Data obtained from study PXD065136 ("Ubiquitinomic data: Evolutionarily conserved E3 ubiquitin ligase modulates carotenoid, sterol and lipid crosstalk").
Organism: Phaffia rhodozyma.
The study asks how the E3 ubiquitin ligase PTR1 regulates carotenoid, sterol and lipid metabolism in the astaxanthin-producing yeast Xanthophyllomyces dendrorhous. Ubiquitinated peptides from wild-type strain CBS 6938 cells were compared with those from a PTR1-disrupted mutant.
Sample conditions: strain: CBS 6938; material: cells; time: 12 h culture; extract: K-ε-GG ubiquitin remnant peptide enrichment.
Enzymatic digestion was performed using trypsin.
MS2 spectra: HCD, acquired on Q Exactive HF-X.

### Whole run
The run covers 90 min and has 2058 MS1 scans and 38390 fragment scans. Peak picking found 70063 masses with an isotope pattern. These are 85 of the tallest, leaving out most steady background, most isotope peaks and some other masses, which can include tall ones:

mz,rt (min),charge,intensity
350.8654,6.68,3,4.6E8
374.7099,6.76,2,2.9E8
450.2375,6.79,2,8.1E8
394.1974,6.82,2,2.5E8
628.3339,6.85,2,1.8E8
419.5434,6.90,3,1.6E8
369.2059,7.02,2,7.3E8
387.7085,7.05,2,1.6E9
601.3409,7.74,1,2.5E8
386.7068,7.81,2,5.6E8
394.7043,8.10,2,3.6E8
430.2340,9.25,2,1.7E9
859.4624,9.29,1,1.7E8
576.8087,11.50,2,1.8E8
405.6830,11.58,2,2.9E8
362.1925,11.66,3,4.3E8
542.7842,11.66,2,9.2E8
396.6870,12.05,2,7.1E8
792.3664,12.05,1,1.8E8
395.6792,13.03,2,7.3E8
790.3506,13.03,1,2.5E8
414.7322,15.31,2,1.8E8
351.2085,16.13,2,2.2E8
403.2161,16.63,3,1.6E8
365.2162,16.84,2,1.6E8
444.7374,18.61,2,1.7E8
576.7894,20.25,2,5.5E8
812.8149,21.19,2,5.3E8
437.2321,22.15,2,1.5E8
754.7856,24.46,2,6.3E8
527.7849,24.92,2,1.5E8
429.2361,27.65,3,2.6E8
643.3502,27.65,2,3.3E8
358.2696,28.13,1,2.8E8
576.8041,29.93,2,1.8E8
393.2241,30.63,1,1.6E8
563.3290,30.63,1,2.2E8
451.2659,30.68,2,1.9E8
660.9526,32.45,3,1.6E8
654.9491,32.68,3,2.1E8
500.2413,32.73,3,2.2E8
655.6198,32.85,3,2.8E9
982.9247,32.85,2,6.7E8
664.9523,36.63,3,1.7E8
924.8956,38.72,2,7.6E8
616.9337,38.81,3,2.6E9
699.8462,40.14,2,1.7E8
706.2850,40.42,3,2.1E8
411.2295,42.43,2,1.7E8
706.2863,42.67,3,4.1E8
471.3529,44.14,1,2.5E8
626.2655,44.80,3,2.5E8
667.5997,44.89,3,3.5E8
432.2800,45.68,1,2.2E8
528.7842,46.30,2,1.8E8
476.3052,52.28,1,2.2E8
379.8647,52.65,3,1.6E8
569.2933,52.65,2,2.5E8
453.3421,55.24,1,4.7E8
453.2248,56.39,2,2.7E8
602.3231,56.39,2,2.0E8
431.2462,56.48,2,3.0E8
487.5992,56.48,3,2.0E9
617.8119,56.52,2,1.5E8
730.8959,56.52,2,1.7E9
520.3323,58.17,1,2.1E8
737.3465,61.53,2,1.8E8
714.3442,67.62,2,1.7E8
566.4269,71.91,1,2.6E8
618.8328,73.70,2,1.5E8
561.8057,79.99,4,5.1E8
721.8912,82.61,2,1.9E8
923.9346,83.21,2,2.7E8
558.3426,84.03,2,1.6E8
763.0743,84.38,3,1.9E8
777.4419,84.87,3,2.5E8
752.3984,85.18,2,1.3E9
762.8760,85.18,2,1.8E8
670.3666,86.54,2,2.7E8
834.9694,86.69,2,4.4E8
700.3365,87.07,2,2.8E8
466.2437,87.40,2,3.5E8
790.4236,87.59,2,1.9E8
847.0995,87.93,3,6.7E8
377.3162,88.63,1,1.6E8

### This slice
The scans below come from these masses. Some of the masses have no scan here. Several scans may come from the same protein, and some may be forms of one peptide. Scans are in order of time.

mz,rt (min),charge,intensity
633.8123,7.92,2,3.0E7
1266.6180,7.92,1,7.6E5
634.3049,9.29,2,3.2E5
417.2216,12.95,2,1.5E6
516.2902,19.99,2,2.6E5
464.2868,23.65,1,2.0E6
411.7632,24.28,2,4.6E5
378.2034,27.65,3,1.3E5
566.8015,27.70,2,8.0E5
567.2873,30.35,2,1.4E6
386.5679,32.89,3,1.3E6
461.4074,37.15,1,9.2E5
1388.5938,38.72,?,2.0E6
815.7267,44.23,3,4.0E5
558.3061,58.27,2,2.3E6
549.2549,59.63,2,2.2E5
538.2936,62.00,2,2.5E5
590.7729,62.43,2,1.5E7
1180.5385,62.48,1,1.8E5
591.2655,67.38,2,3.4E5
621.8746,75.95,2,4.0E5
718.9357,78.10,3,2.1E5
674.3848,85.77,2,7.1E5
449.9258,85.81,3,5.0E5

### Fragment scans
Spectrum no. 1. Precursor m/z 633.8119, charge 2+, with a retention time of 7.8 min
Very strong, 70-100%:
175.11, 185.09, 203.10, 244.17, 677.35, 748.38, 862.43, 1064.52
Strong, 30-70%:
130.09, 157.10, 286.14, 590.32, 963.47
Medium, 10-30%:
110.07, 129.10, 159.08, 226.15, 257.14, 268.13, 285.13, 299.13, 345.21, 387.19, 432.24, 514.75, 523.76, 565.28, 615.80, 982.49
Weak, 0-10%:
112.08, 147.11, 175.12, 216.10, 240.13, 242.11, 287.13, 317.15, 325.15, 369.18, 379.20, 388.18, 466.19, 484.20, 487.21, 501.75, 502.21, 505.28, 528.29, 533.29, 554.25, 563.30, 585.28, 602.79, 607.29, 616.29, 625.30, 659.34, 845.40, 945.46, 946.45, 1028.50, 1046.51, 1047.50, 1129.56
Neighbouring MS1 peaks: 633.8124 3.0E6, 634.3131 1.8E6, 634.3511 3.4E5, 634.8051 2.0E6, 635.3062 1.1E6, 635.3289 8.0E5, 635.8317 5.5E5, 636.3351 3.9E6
Match: TTTTNASGTSTPK - near certain, 99%
Source protein: Nuclear segregation protein Bfr1 (A0A0F7SQN1, Phaffia rhodozyma)
Peak labels:
- 147.11: y1+
- 244.17: y2+
- 345.21: y3+
- 432.24: y4+
- 533.29: y5+
- 590.32: y6+
- 677.35: y7+
- 748.38: y8+
- 862.43: y9+
- 963.47: y10+
- 1064.52: y11+
- 203.10: b2+
- 129.10: y1-H2O+
- 130.09: y1-NH3+
- 226.15: y2-H2O+
- 659.34: y7-H2O+
- 845.40: y9-NH3+
- 945.46: y10-H2O+
- 946.45: y10-NH3+
- 1046.51: y11-H2O+
- 1047.50: y11-NH3+
- 523.76: y11-H2O++
- 185.09: b2-H2O+
- 286.14: b3-H2O+
- 387.19: b4-H2O+
- 502.21: b5-NH3+
- 175.11: a2+
- 625.30: precursor-NH3++
- 159.08: AS internal
- 216.10: TN internal
- 287.13: TNA internal
- 299.13: TTN-H2O internal
- 317.15: TTN internal
- 388.18: TTNA internal

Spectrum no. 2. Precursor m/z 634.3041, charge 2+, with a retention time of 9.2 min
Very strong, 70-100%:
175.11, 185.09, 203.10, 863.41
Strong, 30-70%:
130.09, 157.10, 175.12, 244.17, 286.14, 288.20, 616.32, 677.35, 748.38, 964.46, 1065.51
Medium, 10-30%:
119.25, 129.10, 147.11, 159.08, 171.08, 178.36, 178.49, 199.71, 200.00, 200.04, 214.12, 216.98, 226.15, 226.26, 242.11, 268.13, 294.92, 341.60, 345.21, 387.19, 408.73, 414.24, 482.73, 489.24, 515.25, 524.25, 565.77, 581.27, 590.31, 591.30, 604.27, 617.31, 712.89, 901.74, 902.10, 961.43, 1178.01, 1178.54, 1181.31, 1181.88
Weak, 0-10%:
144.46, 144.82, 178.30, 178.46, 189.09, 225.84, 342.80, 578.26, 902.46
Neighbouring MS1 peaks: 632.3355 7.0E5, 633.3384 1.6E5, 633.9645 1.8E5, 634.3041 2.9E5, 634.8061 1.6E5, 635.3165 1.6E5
Against scan 1, this peptide measures about 0.98 Da heavier. Shared peaks include scan 1's b2+, y1+, y2+, y3+, y6+, y7+ and y8+. Moved by the same mass: scan 1's y9+ to 863.41, y10+ to 964.46, y11+ to 1065.51.
Match: TTTTN[+0.9840]ASGTSTPK - near certain, 99%
Source protein: Nuclear segregation protein Bfr1 (A0A0F7SQN1, Phaffia rhodozyma)
Peak labels:
- 147.11: y1+
- 244.17: y2+
- 345.21: y3+
- 590.31: y6+
- 677.35: y7+
- 748.38: y8+
- 863.41: y9+
- 964.46: y10+
- 482.73: y10++
- 1065.51: y11+
- 203.10: b2+
- 129.10: y1-H2O+
- 130.09: y1-NH3+
- 226.15: y2-H2O+
- 414.24: y4-H2O+
- 524.25: y11-H2O++
- 185.09: b2-H2O+
- 286.14: b3-H2O+
- 387.19: b4-H2O+
- 175.11: a2+
- 159.08: AS internal
- 171.08: TS-H2O internal
- 189.09: TS internal

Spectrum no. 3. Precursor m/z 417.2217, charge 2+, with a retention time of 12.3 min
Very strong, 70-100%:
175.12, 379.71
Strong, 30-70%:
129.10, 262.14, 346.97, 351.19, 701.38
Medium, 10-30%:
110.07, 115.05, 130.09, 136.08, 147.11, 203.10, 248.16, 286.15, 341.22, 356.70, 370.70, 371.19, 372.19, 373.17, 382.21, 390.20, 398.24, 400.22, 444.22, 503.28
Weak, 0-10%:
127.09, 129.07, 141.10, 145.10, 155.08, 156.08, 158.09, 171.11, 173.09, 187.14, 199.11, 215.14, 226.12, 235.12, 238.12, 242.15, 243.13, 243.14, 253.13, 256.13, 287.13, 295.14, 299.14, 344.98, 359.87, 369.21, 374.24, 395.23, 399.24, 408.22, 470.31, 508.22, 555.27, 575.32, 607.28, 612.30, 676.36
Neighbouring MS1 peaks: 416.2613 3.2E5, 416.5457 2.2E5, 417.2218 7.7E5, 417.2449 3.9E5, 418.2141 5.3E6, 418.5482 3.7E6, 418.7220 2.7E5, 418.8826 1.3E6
Match: ATADGLSAK - long shot, 35%
Source protein: Nuclear segregation protein Bfr1 (A0A0F7SQN1, Phaffia rhodozyma), if the peptide is right
Peak labels:
- 147.11: y1+
- 173.09: b2+
- 129.10: y1-H2O+
- 130.09: y1-NH3+
- 155.08: b2-H2O+
- 226.12: b3-H2O+
- 145.10: a2+
- 408.22: precursor-H2O++

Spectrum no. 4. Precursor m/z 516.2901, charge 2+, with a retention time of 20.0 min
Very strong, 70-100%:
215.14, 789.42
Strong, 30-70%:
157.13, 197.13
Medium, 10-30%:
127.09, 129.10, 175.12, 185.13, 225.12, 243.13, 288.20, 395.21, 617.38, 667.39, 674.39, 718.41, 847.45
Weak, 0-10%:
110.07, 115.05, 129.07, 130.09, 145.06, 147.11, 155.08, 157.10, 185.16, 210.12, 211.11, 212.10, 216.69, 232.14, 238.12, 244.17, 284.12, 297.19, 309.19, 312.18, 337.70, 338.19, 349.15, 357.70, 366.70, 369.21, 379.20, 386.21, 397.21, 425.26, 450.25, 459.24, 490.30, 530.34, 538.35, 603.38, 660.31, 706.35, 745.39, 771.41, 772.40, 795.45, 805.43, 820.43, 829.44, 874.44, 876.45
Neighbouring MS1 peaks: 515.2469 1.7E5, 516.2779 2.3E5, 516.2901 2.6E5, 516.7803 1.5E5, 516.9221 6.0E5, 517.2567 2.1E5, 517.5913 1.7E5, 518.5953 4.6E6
Match: AIEDLK[+114.0429]TK - near certain, 99%
Source protein: Nuclear segregation protein Bfr1 (A0A0F7SQN1, Phaffia rhodozyma)
Peak labels:
- 147.11: y1+
- 490.30: y3+
- 603.38: y4+
- 718.41: y5+
- 847.45: y6+
- 185.13: b2+
- 129.10: y1-H2O+
- 130.09: y1-NH3+
- 829.44: y6-H2O+
- 157.13: a2+

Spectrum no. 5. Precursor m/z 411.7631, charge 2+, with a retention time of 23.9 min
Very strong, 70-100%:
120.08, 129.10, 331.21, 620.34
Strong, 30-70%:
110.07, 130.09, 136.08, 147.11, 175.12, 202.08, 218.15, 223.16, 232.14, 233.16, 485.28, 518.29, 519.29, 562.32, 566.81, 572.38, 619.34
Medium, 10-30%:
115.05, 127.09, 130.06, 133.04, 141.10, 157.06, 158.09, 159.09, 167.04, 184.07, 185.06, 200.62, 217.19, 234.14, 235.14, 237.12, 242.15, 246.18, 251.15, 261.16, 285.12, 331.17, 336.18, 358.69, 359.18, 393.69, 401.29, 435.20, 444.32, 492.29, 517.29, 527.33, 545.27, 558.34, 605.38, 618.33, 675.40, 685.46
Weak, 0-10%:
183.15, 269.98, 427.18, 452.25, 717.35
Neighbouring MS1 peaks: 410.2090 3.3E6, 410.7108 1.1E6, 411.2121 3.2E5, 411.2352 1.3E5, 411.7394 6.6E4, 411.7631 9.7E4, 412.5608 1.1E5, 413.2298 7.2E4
Match: HIIGALAK - near certain, 99%
Source protein: Atp-nad kinase (A0A0F7SIB7, Phaffia rhodozyma)
Peak labels:
- 147.11: y1+
- 218.15: y2+
- 572.38: y6+
- 685.46: y7+
- 251.15: b2+
- 492.29: b5+
- 605.38: b6+
- 129.10: y1-H2O+
- 130.09: y1-NH3+
- 223.16: a2+
- 110.07: Imm-H

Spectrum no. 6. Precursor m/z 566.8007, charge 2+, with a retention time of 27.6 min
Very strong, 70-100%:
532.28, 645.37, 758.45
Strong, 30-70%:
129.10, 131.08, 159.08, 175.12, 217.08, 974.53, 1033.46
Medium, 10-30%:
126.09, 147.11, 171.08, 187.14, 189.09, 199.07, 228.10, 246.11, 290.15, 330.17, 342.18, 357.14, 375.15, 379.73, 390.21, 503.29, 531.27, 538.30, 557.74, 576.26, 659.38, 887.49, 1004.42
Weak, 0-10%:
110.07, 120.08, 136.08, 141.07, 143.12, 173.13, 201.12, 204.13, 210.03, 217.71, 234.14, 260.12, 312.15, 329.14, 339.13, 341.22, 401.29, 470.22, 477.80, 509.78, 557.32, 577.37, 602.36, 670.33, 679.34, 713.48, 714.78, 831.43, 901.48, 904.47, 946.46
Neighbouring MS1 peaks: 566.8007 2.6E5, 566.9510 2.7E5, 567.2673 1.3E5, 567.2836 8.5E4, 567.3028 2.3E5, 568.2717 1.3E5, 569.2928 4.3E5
Match: SASELLK[+114.0429]DR - near certain, 99%
Source protein: Uncharacterized protein (A0A0F7SMB3, Phaffia rhodozyma)
Peak labels:
- 175.12: y1+
- 290.15: y2+
- 532.28: y3+
- 645.37: y4+
- 758.45: y5+
- 379.73: y5++
- 887.49: y6+
- 974.53: y7+
- 159.08: b2+
- 246.11: b3+
- 375.15: b4+
- 141.07: b2-H2O+
- 228.10: b3-H2O+
- 357.14: b4-H2O+
- 470.22: b5-H2O+
- 131.08: a2+
- 189.09: SE-CO internal
- 199.07: SE-H2O internal
- 217.08: SE internal
- 312.15: SEL-H2O internal
- 330.17: SEL internal

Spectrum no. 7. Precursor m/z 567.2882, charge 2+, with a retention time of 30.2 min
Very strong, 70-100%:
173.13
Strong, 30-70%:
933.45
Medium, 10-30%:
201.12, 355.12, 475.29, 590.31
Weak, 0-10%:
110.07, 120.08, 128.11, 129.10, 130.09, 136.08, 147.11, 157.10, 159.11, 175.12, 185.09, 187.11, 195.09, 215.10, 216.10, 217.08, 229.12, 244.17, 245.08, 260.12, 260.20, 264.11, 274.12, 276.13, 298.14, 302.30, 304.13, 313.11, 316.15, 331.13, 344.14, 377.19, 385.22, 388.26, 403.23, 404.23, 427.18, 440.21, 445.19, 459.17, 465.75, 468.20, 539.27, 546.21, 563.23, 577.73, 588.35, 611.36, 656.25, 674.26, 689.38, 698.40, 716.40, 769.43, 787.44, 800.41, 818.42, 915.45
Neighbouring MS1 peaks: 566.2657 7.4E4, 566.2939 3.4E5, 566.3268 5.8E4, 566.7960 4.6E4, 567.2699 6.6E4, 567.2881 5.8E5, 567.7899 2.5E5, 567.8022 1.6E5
Match: TVDEVDSQIK - near certain, 99%
Source protein: Nuclear segregation protein Bfr1 (A0A0F7SQN1, Phaffia rhodozyma)
Peak labels:
- 147.11: y1+
- 260.20: y2+
- 388.26: y3+
- 475.29: y4+
- 590.31: y5+
- 689.38: y6+
- 818.42: y7+
- 933.45: y8+
- 201.12: b2+
- 316.15: b3+
- 445.19: b4+
- 129.10: y1-H2O+
- 130.09: y1-NH3+
- 800.41: y7-H2O+
- 915.45: y8-H2O+
- 298.14: b3-H2O+
- 427.18: b4-H2O+
- 173.13: a2+
- 187.11: VD-CO internal
- 215.10: VD internal
- 216.10: SQ internal
- 217.08: DE-CO internal
- 229.12: EV internal
- 245.08: DE internal
- 313.11: DSQ-H2O internal
- 331.13: DSQ internal
- 344.14: VDE internal
- 459.17: DEVD internal

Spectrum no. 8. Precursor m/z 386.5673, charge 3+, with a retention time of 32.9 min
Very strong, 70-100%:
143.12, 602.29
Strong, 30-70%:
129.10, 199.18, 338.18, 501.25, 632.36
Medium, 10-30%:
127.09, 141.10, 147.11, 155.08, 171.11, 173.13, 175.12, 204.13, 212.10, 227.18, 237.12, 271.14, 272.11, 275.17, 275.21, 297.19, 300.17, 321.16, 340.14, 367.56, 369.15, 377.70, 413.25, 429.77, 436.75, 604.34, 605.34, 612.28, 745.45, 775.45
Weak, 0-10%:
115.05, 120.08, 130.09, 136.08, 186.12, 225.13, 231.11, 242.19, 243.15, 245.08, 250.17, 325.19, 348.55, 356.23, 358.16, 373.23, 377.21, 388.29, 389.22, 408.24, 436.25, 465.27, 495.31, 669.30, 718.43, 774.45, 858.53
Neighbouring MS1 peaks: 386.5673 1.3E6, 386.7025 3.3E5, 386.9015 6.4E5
Match: GK[+114.0429]ILDELKK - very likely, 90%
Source protein: Nuclear segregation protein Bfr1 (A0A0F7SQN1, Phaffia rhodozyma)
Peak labels:
- 147.11: y1+
- 275.21: y2+
- 388.29: y3+
- 632.36: y5+
- 745.45: y6+
- 373.23: y6++
- 858.53: y7+
- 429.77: y7++
- 367.56: y8+++
- 300.17: b2+
- 413.25: b3+
- 129.10: y1-H2O+
- 130.09: y1-NH3+
- 250.17: y4-H2O++

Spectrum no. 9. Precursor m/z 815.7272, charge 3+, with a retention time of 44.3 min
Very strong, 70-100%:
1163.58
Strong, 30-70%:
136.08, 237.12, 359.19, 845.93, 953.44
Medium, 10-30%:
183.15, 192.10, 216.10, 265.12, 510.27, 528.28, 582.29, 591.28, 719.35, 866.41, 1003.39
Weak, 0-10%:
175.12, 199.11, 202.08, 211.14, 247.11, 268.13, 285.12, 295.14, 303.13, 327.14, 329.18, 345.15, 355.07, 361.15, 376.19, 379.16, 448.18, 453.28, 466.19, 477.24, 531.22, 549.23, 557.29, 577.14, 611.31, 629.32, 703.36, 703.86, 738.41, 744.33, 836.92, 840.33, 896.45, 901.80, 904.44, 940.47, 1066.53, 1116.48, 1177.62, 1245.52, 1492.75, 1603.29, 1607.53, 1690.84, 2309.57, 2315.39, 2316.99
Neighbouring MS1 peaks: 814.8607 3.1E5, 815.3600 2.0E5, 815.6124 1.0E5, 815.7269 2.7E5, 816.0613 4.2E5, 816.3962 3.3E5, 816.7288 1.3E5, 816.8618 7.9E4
Match: YTNSTSTPTSK[+114.0429]PISFQNTNSR - near certain, 99%
Source protein: Uncharacterized protein (A0A0F7SMB3, Phaffia rhodozyma)
Peak labels:
- 175.12: y1+
- 376.19: y3+
- 477.24: y4+
- 591.28: y5+
- 719.35: y6+
- 866.41: y7+
- 953.44: y8+
- 1066.53: y9+
- 1163.58: y10+
- 582.29: y10++
- 703.36: y11++
- 1690.84: y14+
- 845.93: y14++
- 896.45: y15++
- 265.12: b2+
- 379.16: b3+
- 466.19: b4+
- 836.92: y14-H2O++
- 247.11: b2-H2O+
- 361.15: b3-H2O+
- 448.18: b4-H2O+
- 549.23: b5-H2O+
- 237.12: a2+
- 183.15: PI-CO internal
- 199.11: TP internal
- 202.08: NS internal
- 211.14: PI internal
- 216.10: TN internal
- 285.12: TNS-H2O internal
- 303.13: TNS internal
- 453.28: K[+114.0429]PI internal
- 528.28: PTSK[+114.0429] internal
- 738.41: PTSK[+114.0429]PI internal
- 136.08: Imm-Y
- 703.86: y11++ iso1

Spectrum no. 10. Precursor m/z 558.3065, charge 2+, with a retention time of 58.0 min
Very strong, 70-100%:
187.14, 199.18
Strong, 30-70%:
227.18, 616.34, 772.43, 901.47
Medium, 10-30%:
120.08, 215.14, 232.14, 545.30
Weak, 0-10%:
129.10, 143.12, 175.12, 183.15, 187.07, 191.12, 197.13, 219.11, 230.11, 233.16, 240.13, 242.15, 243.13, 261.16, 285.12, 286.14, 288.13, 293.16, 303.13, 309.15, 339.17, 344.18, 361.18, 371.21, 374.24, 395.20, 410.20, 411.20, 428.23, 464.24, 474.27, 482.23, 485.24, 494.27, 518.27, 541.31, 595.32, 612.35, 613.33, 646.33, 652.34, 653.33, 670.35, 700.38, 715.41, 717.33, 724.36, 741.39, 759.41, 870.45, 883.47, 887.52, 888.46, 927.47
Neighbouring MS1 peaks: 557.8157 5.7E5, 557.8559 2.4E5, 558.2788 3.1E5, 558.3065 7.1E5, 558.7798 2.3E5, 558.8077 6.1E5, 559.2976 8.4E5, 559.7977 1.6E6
Match: TIEGVAALEGR - near certain, 99%
Source protein: Nuclear segregation protein Bfr1 (A0A0F7SQN1, Phaffia rhodozyma)
Peak labels:
- 175.12: y1+
- 232.14: y2+
- 361.18: y3+
- 474.27: y4+
- 545.30: y5+
- 616.34: y6+
- 715.41: y7+
- 772.43: y8+
- 901.47: y9+
- 215.14: b2+
- 344.18: b3+
- 883.47: y9-H2O+
- 197.13: b2-H2O+
- 187.14: a2+
- 187.07: EG internal
- 242.15: VAA internal
- 243.13: IE internal
- 286.14: EGV internal

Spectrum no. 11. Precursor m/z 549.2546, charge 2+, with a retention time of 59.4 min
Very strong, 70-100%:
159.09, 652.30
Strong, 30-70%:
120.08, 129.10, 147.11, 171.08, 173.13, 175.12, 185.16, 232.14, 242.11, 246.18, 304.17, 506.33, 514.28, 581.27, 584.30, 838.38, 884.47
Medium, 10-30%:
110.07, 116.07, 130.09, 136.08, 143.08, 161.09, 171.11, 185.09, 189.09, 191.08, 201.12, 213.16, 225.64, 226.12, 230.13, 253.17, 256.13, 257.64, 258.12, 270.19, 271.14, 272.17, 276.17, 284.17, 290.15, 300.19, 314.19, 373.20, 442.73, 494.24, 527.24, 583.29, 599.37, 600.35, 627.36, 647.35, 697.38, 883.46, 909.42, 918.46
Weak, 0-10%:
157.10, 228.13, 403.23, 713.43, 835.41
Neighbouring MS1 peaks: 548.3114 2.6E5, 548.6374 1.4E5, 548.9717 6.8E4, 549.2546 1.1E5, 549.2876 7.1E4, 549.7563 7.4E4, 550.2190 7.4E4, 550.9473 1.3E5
Match: STAWASFDGR - near certain, 99%
Source protein: Atp-nad kinase (A0A0F7SIB7, Phaffia rhodozyma)
Peak labels:
- 175.12: y1+
- 232.14: y2+
- 494.24: y4+
- 581.27: y5+
- 652.30: y6+
- 838.38: y7+
- 909.42: y8+
- 189.09: b2+
- 171.08: b2-H2O+
- 242.11: b3-H2O+
- 161.09: a2+
- 120.08: Imm-F
- 159.09: Imm-W

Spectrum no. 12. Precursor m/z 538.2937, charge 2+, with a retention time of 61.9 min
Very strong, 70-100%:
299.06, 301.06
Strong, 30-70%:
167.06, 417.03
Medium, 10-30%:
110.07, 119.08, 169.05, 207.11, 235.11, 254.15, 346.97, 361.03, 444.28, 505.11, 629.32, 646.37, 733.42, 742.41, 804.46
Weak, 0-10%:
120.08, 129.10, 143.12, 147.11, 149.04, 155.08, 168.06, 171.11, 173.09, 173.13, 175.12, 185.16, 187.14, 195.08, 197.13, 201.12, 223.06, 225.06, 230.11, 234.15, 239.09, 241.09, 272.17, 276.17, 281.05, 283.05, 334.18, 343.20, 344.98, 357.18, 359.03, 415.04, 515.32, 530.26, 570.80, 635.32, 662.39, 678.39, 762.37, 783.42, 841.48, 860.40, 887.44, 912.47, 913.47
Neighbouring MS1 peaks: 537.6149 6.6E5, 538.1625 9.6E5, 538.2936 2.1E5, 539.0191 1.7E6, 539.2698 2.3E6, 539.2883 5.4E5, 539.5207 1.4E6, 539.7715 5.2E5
Match: SFVIVEEPR - near certain, 99%
Source protein: Atp-nad kinase (A0A0F7SIB7, Phaffia rhodozyma)
Peak labels:
- 175.12: y1+
- 272.17: y2+
- 530.26: y4+
- 629.32: y5+
- 742.41: y6+
- 841.48: y7+
- 235.11: b2+
- 334.18: b3+
- 207.11: a2+
- 120.08: Imm-F
Likely interfering peptide: ATVAAFAPLSK (2+), giving y1+ 147.11, b2+ 173.09, y2+ 234.15, b4+ 343.20, y4+ 444.28, y5+ 515.32, y6+ 662.39, y7+ 733.42, y8+ 804.46

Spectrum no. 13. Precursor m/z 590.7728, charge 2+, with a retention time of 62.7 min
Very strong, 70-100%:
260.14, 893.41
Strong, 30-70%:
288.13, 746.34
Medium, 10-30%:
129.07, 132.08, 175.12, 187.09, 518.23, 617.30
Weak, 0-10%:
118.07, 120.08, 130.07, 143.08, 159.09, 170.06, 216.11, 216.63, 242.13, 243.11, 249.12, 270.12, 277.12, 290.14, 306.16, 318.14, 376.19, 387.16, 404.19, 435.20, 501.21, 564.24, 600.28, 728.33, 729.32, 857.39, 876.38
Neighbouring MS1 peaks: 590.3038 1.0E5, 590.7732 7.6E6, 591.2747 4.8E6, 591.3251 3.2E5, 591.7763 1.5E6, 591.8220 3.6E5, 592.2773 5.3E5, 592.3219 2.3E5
Match: TWFEVNNDR - near certain, 99%
Source protein: Nuclear segregation protein Bfr1 (A0A0F7SQN1, Phaffia rhodozyma)
Peak labels:
- 175.12: y1+
- 290.14: y2+
- 404.19: y3+
- 518.23: y4+
- 617.30: y5+
- 746.34: y6+
- 893.41: y7+
- 288.13: b2+
- 435.20: b3+
- 564.24: b4+
- 387.16: y3-NH3+
- 501.21: y4-NH3+
- 600.28: y5-NH3+
- 728.33: y6-H2O+
- 876.38: y7-NH3+
- 270.12: b2-H2O+
- 260.14: a2+
- 249.12: FE-CO internal
- 277.12: FE internal
- 376.19: FEV internal
- 120.08: Imm-F
- 159.09: Imm-W

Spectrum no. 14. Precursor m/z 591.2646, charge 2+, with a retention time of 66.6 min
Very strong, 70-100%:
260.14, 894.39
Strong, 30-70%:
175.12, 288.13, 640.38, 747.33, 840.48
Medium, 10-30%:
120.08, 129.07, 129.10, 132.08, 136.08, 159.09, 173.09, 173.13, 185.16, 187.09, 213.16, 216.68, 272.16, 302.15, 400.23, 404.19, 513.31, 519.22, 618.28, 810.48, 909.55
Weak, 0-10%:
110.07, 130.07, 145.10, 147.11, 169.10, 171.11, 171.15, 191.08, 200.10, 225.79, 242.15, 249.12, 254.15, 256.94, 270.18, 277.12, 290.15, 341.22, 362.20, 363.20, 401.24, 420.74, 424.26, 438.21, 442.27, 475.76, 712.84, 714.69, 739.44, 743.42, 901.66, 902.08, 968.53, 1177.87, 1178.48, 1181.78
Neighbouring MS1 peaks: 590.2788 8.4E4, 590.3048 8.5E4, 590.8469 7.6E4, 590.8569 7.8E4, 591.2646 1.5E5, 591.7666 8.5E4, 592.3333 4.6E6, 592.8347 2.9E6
Against scan 13, the neutral mass is about 0.98 Da heavier. The peaks in common include that scan's b2+, y1+, y2+ and y3+. Shifted by that mass: scan 13's y4+ to 519.22, y5+ to 618.28, y6+ to 747.33, y7+ to 894.39.
Match: TWFEVN[+0.9840]NDR - very likely, 95%
Source protein: Nuclear segregation protein Bfr1 (A0A0F7SQN1, Phaffia rhodozyma)
Peak labels:
- 175.12: y1+
- 290.15: y2+
- 404.19: y3+
- 519.22: y4+
- 618.28: y5+
- 747.33: y6+
- 894.39: y7+
- 288.13: b2+
- 260.14: a2+
- 120.08: Imm-F
- 159.09: Imm-W

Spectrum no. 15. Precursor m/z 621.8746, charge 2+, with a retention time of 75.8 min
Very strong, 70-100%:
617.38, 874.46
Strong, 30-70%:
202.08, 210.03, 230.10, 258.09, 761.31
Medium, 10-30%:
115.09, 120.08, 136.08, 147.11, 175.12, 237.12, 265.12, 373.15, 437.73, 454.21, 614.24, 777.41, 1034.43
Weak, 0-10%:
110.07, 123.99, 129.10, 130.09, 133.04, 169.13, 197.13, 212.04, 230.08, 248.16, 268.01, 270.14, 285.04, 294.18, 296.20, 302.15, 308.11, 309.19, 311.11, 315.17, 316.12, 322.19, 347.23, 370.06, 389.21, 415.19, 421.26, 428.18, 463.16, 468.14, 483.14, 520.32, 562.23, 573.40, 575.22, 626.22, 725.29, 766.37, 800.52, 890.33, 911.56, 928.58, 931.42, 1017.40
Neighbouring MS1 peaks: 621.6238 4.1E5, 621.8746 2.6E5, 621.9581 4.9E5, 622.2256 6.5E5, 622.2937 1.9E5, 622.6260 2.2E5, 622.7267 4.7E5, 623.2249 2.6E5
Match: SNIQNILIVTK - very likely, 90%
Source protein: Atp-nad kinase (A0A0F7SIB7, Phaffia rhodozyma)
Peak labels:
- 147.11: y1+
- 248.16: y2+
- 347.23: y3+
- 573.40: y5+
- 800.52: y7+
- 928.58: y8+
- 202.08: b2+
- 315.17: b3+
- 129.10: y1-H2O+
- 130.09: y1-NH3+
- 911.56: y8-NH3+

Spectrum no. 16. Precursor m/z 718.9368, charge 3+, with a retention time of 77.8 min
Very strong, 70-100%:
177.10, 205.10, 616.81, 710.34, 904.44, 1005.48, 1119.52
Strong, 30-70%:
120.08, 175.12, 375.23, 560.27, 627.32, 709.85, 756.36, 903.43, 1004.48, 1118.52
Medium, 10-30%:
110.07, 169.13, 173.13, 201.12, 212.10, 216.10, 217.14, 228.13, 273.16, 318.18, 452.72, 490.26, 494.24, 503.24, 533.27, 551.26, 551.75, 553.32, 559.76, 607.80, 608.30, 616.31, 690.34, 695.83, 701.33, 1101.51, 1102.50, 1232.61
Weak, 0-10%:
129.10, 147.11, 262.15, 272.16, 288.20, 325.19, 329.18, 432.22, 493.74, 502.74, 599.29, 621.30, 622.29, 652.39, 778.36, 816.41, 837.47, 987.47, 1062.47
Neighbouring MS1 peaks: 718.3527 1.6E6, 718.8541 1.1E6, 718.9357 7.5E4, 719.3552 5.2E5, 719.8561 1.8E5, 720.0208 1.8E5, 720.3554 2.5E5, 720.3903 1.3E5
Match: no confident match

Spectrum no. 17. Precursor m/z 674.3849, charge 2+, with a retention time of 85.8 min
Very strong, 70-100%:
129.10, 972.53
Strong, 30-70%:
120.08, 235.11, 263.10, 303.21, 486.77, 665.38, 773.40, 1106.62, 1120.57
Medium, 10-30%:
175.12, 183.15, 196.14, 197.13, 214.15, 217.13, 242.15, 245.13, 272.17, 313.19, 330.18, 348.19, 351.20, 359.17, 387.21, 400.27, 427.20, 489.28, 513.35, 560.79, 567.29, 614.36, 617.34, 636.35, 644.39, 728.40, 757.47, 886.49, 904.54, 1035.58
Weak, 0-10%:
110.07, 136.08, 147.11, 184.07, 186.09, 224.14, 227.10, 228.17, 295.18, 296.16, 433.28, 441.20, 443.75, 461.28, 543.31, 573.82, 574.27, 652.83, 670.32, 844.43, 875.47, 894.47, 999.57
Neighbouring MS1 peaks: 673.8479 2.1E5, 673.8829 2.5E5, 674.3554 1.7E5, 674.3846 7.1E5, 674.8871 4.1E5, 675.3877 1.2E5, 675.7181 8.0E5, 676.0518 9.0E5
Match: QLAMFLMLKPR - near certain, 99%
Source protein: Atp-nad kinase (A0A0F7SIB7, Phaffia rhodozyma)
Peak labels:
- 175.12: y1+
- 272.17: y2+
- 400.27: y3+
- 513.35: y4+
- 644.39: y5+
- 757.47: y6+
- 904.54: y7+
- 1035.58: y8+
- 1106.62: y9+
- 242.15: b2+
- 313.19: b3+
- 224.14: b2-H2O+
- 295.18: b3-H2O+
- 296.16: b3-NH3+
- 427.20: b4-NH3+
- 574.27: b5-NH3+
- 214.15: a2+
- 665.38: precursor-H2O++
- 120.08: Imm-F

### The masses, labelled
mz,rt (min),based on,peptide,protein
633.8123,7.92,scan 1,TTTTNASGTSTPK,Nuclear segregation protein Bfr1 (A0A0F7SQN1)
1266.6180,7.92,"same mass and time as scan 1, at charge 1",TTTTNASGTSTPK,Nuclear segregation protein Bfr1 (A0A0F7SQN1)
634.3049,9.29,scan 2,TTTTN[+0.9840]ASGTSTPK,Nuclear segregation protein Bfr1 (A0A0F7SQN1)
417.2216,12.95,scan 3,ATADGLSAK (only a guess),"Nuclear segregation protein Bfr1 (A0A0F7SQN1), if the peptide is right"
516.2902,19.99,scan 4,AIEDLK[+114.0429]TK,Nuclear segregation protein Bfr1 (A0A0F7SQN1)
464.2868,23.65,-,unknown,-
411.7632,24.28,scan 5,HIIGALAK,Atp-nad kinase (A0A0F7SIB7)
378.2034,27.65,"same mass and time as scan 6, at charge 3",SASELLK[+114.0429]DR,Uncharacterized protein (A0A0F7SMB3)
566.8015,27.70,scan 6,SASELLK[+114.0429]DR,Uncharacterized protein (A0A0F7SMB3)
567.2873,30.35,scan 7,TVDEVDSQIK,Nuclear segregation protein Bfr1 (A0A0F7SQN1)
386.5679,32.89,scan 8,GK[+114.0429]ILDELKK,Nuclear segregation protein Bfr1 (A0A0F7SQN1)
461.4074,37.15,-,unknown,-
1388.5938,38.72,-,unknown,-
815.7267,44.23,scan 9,YTNSTSTPTSK[+114.0429]PISFQNTNSR,Uncharacterized protein (A0A0F7SMB3)
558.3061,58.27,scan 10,TIEGVAALEGR,Nuclear segregation protein Bfr1 (A0A0F7SQN1)
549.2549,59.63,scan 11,STAWASFDGR,Atp-nad kinase (A0A0F7SIB7)
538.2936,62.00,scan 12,SFVIVEEPR,Atp-nad kinase (A0A0F7SIB7)
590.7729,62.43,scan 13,TWFEVNNDR,Nuclear segregation protein Bfr1 (A0A0F7SQN1)
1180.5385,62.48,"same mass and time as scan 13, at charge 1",TWFEVNNDR,Nuclear segregation protein Bfr1 (A0A0F7SQN1)
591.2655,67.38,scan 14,TWFEVN[+0.9840]NDR,Nuclear segregation protein Bfr1 (A0A0F7SQN1)
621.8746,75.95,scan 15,SNIQNILIVTK,Atp-nad kinase (A0A0F7SIB7)
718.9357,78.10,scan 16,unknown,-
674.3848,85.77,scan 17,QLAMFLMLKPR,Atp-nad kinase (A0A0F7SIB7)
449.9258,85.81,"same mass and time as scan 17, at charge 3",QLAMFLMLKPR,Atp-nad kinase (A0A0F7SIB7)

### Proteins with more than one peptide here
- Scans 1, 2, 4, 7, 8, 10, 13 and 14: 6 peptides of Nuclear segregation protein Bfr1 (A0A0F7SQN1, Phaffia rhodozyma). These scans cover residues 9-21, 101-109, 132-141, 340-350, 437-444 and 446-454 of its 546 residues. Scan 3 may belong here too.
- Scans 5, 11, 12, 15 and 17: 5 peptides of Atp-nad kinase (A0A0F7SIB7, Phaffia rhodozyma). These scans cover residues 262-272, 284-294, 614-623, 673-681 and 790-797 of its 959 residues.
- Scans 6 and 9: 2 peptides of Uncharacterized protein (A0A0F7SMB3, Phaffia rhodozyma). These scans cover residues 60-80 and 425-433 of its 735 residues.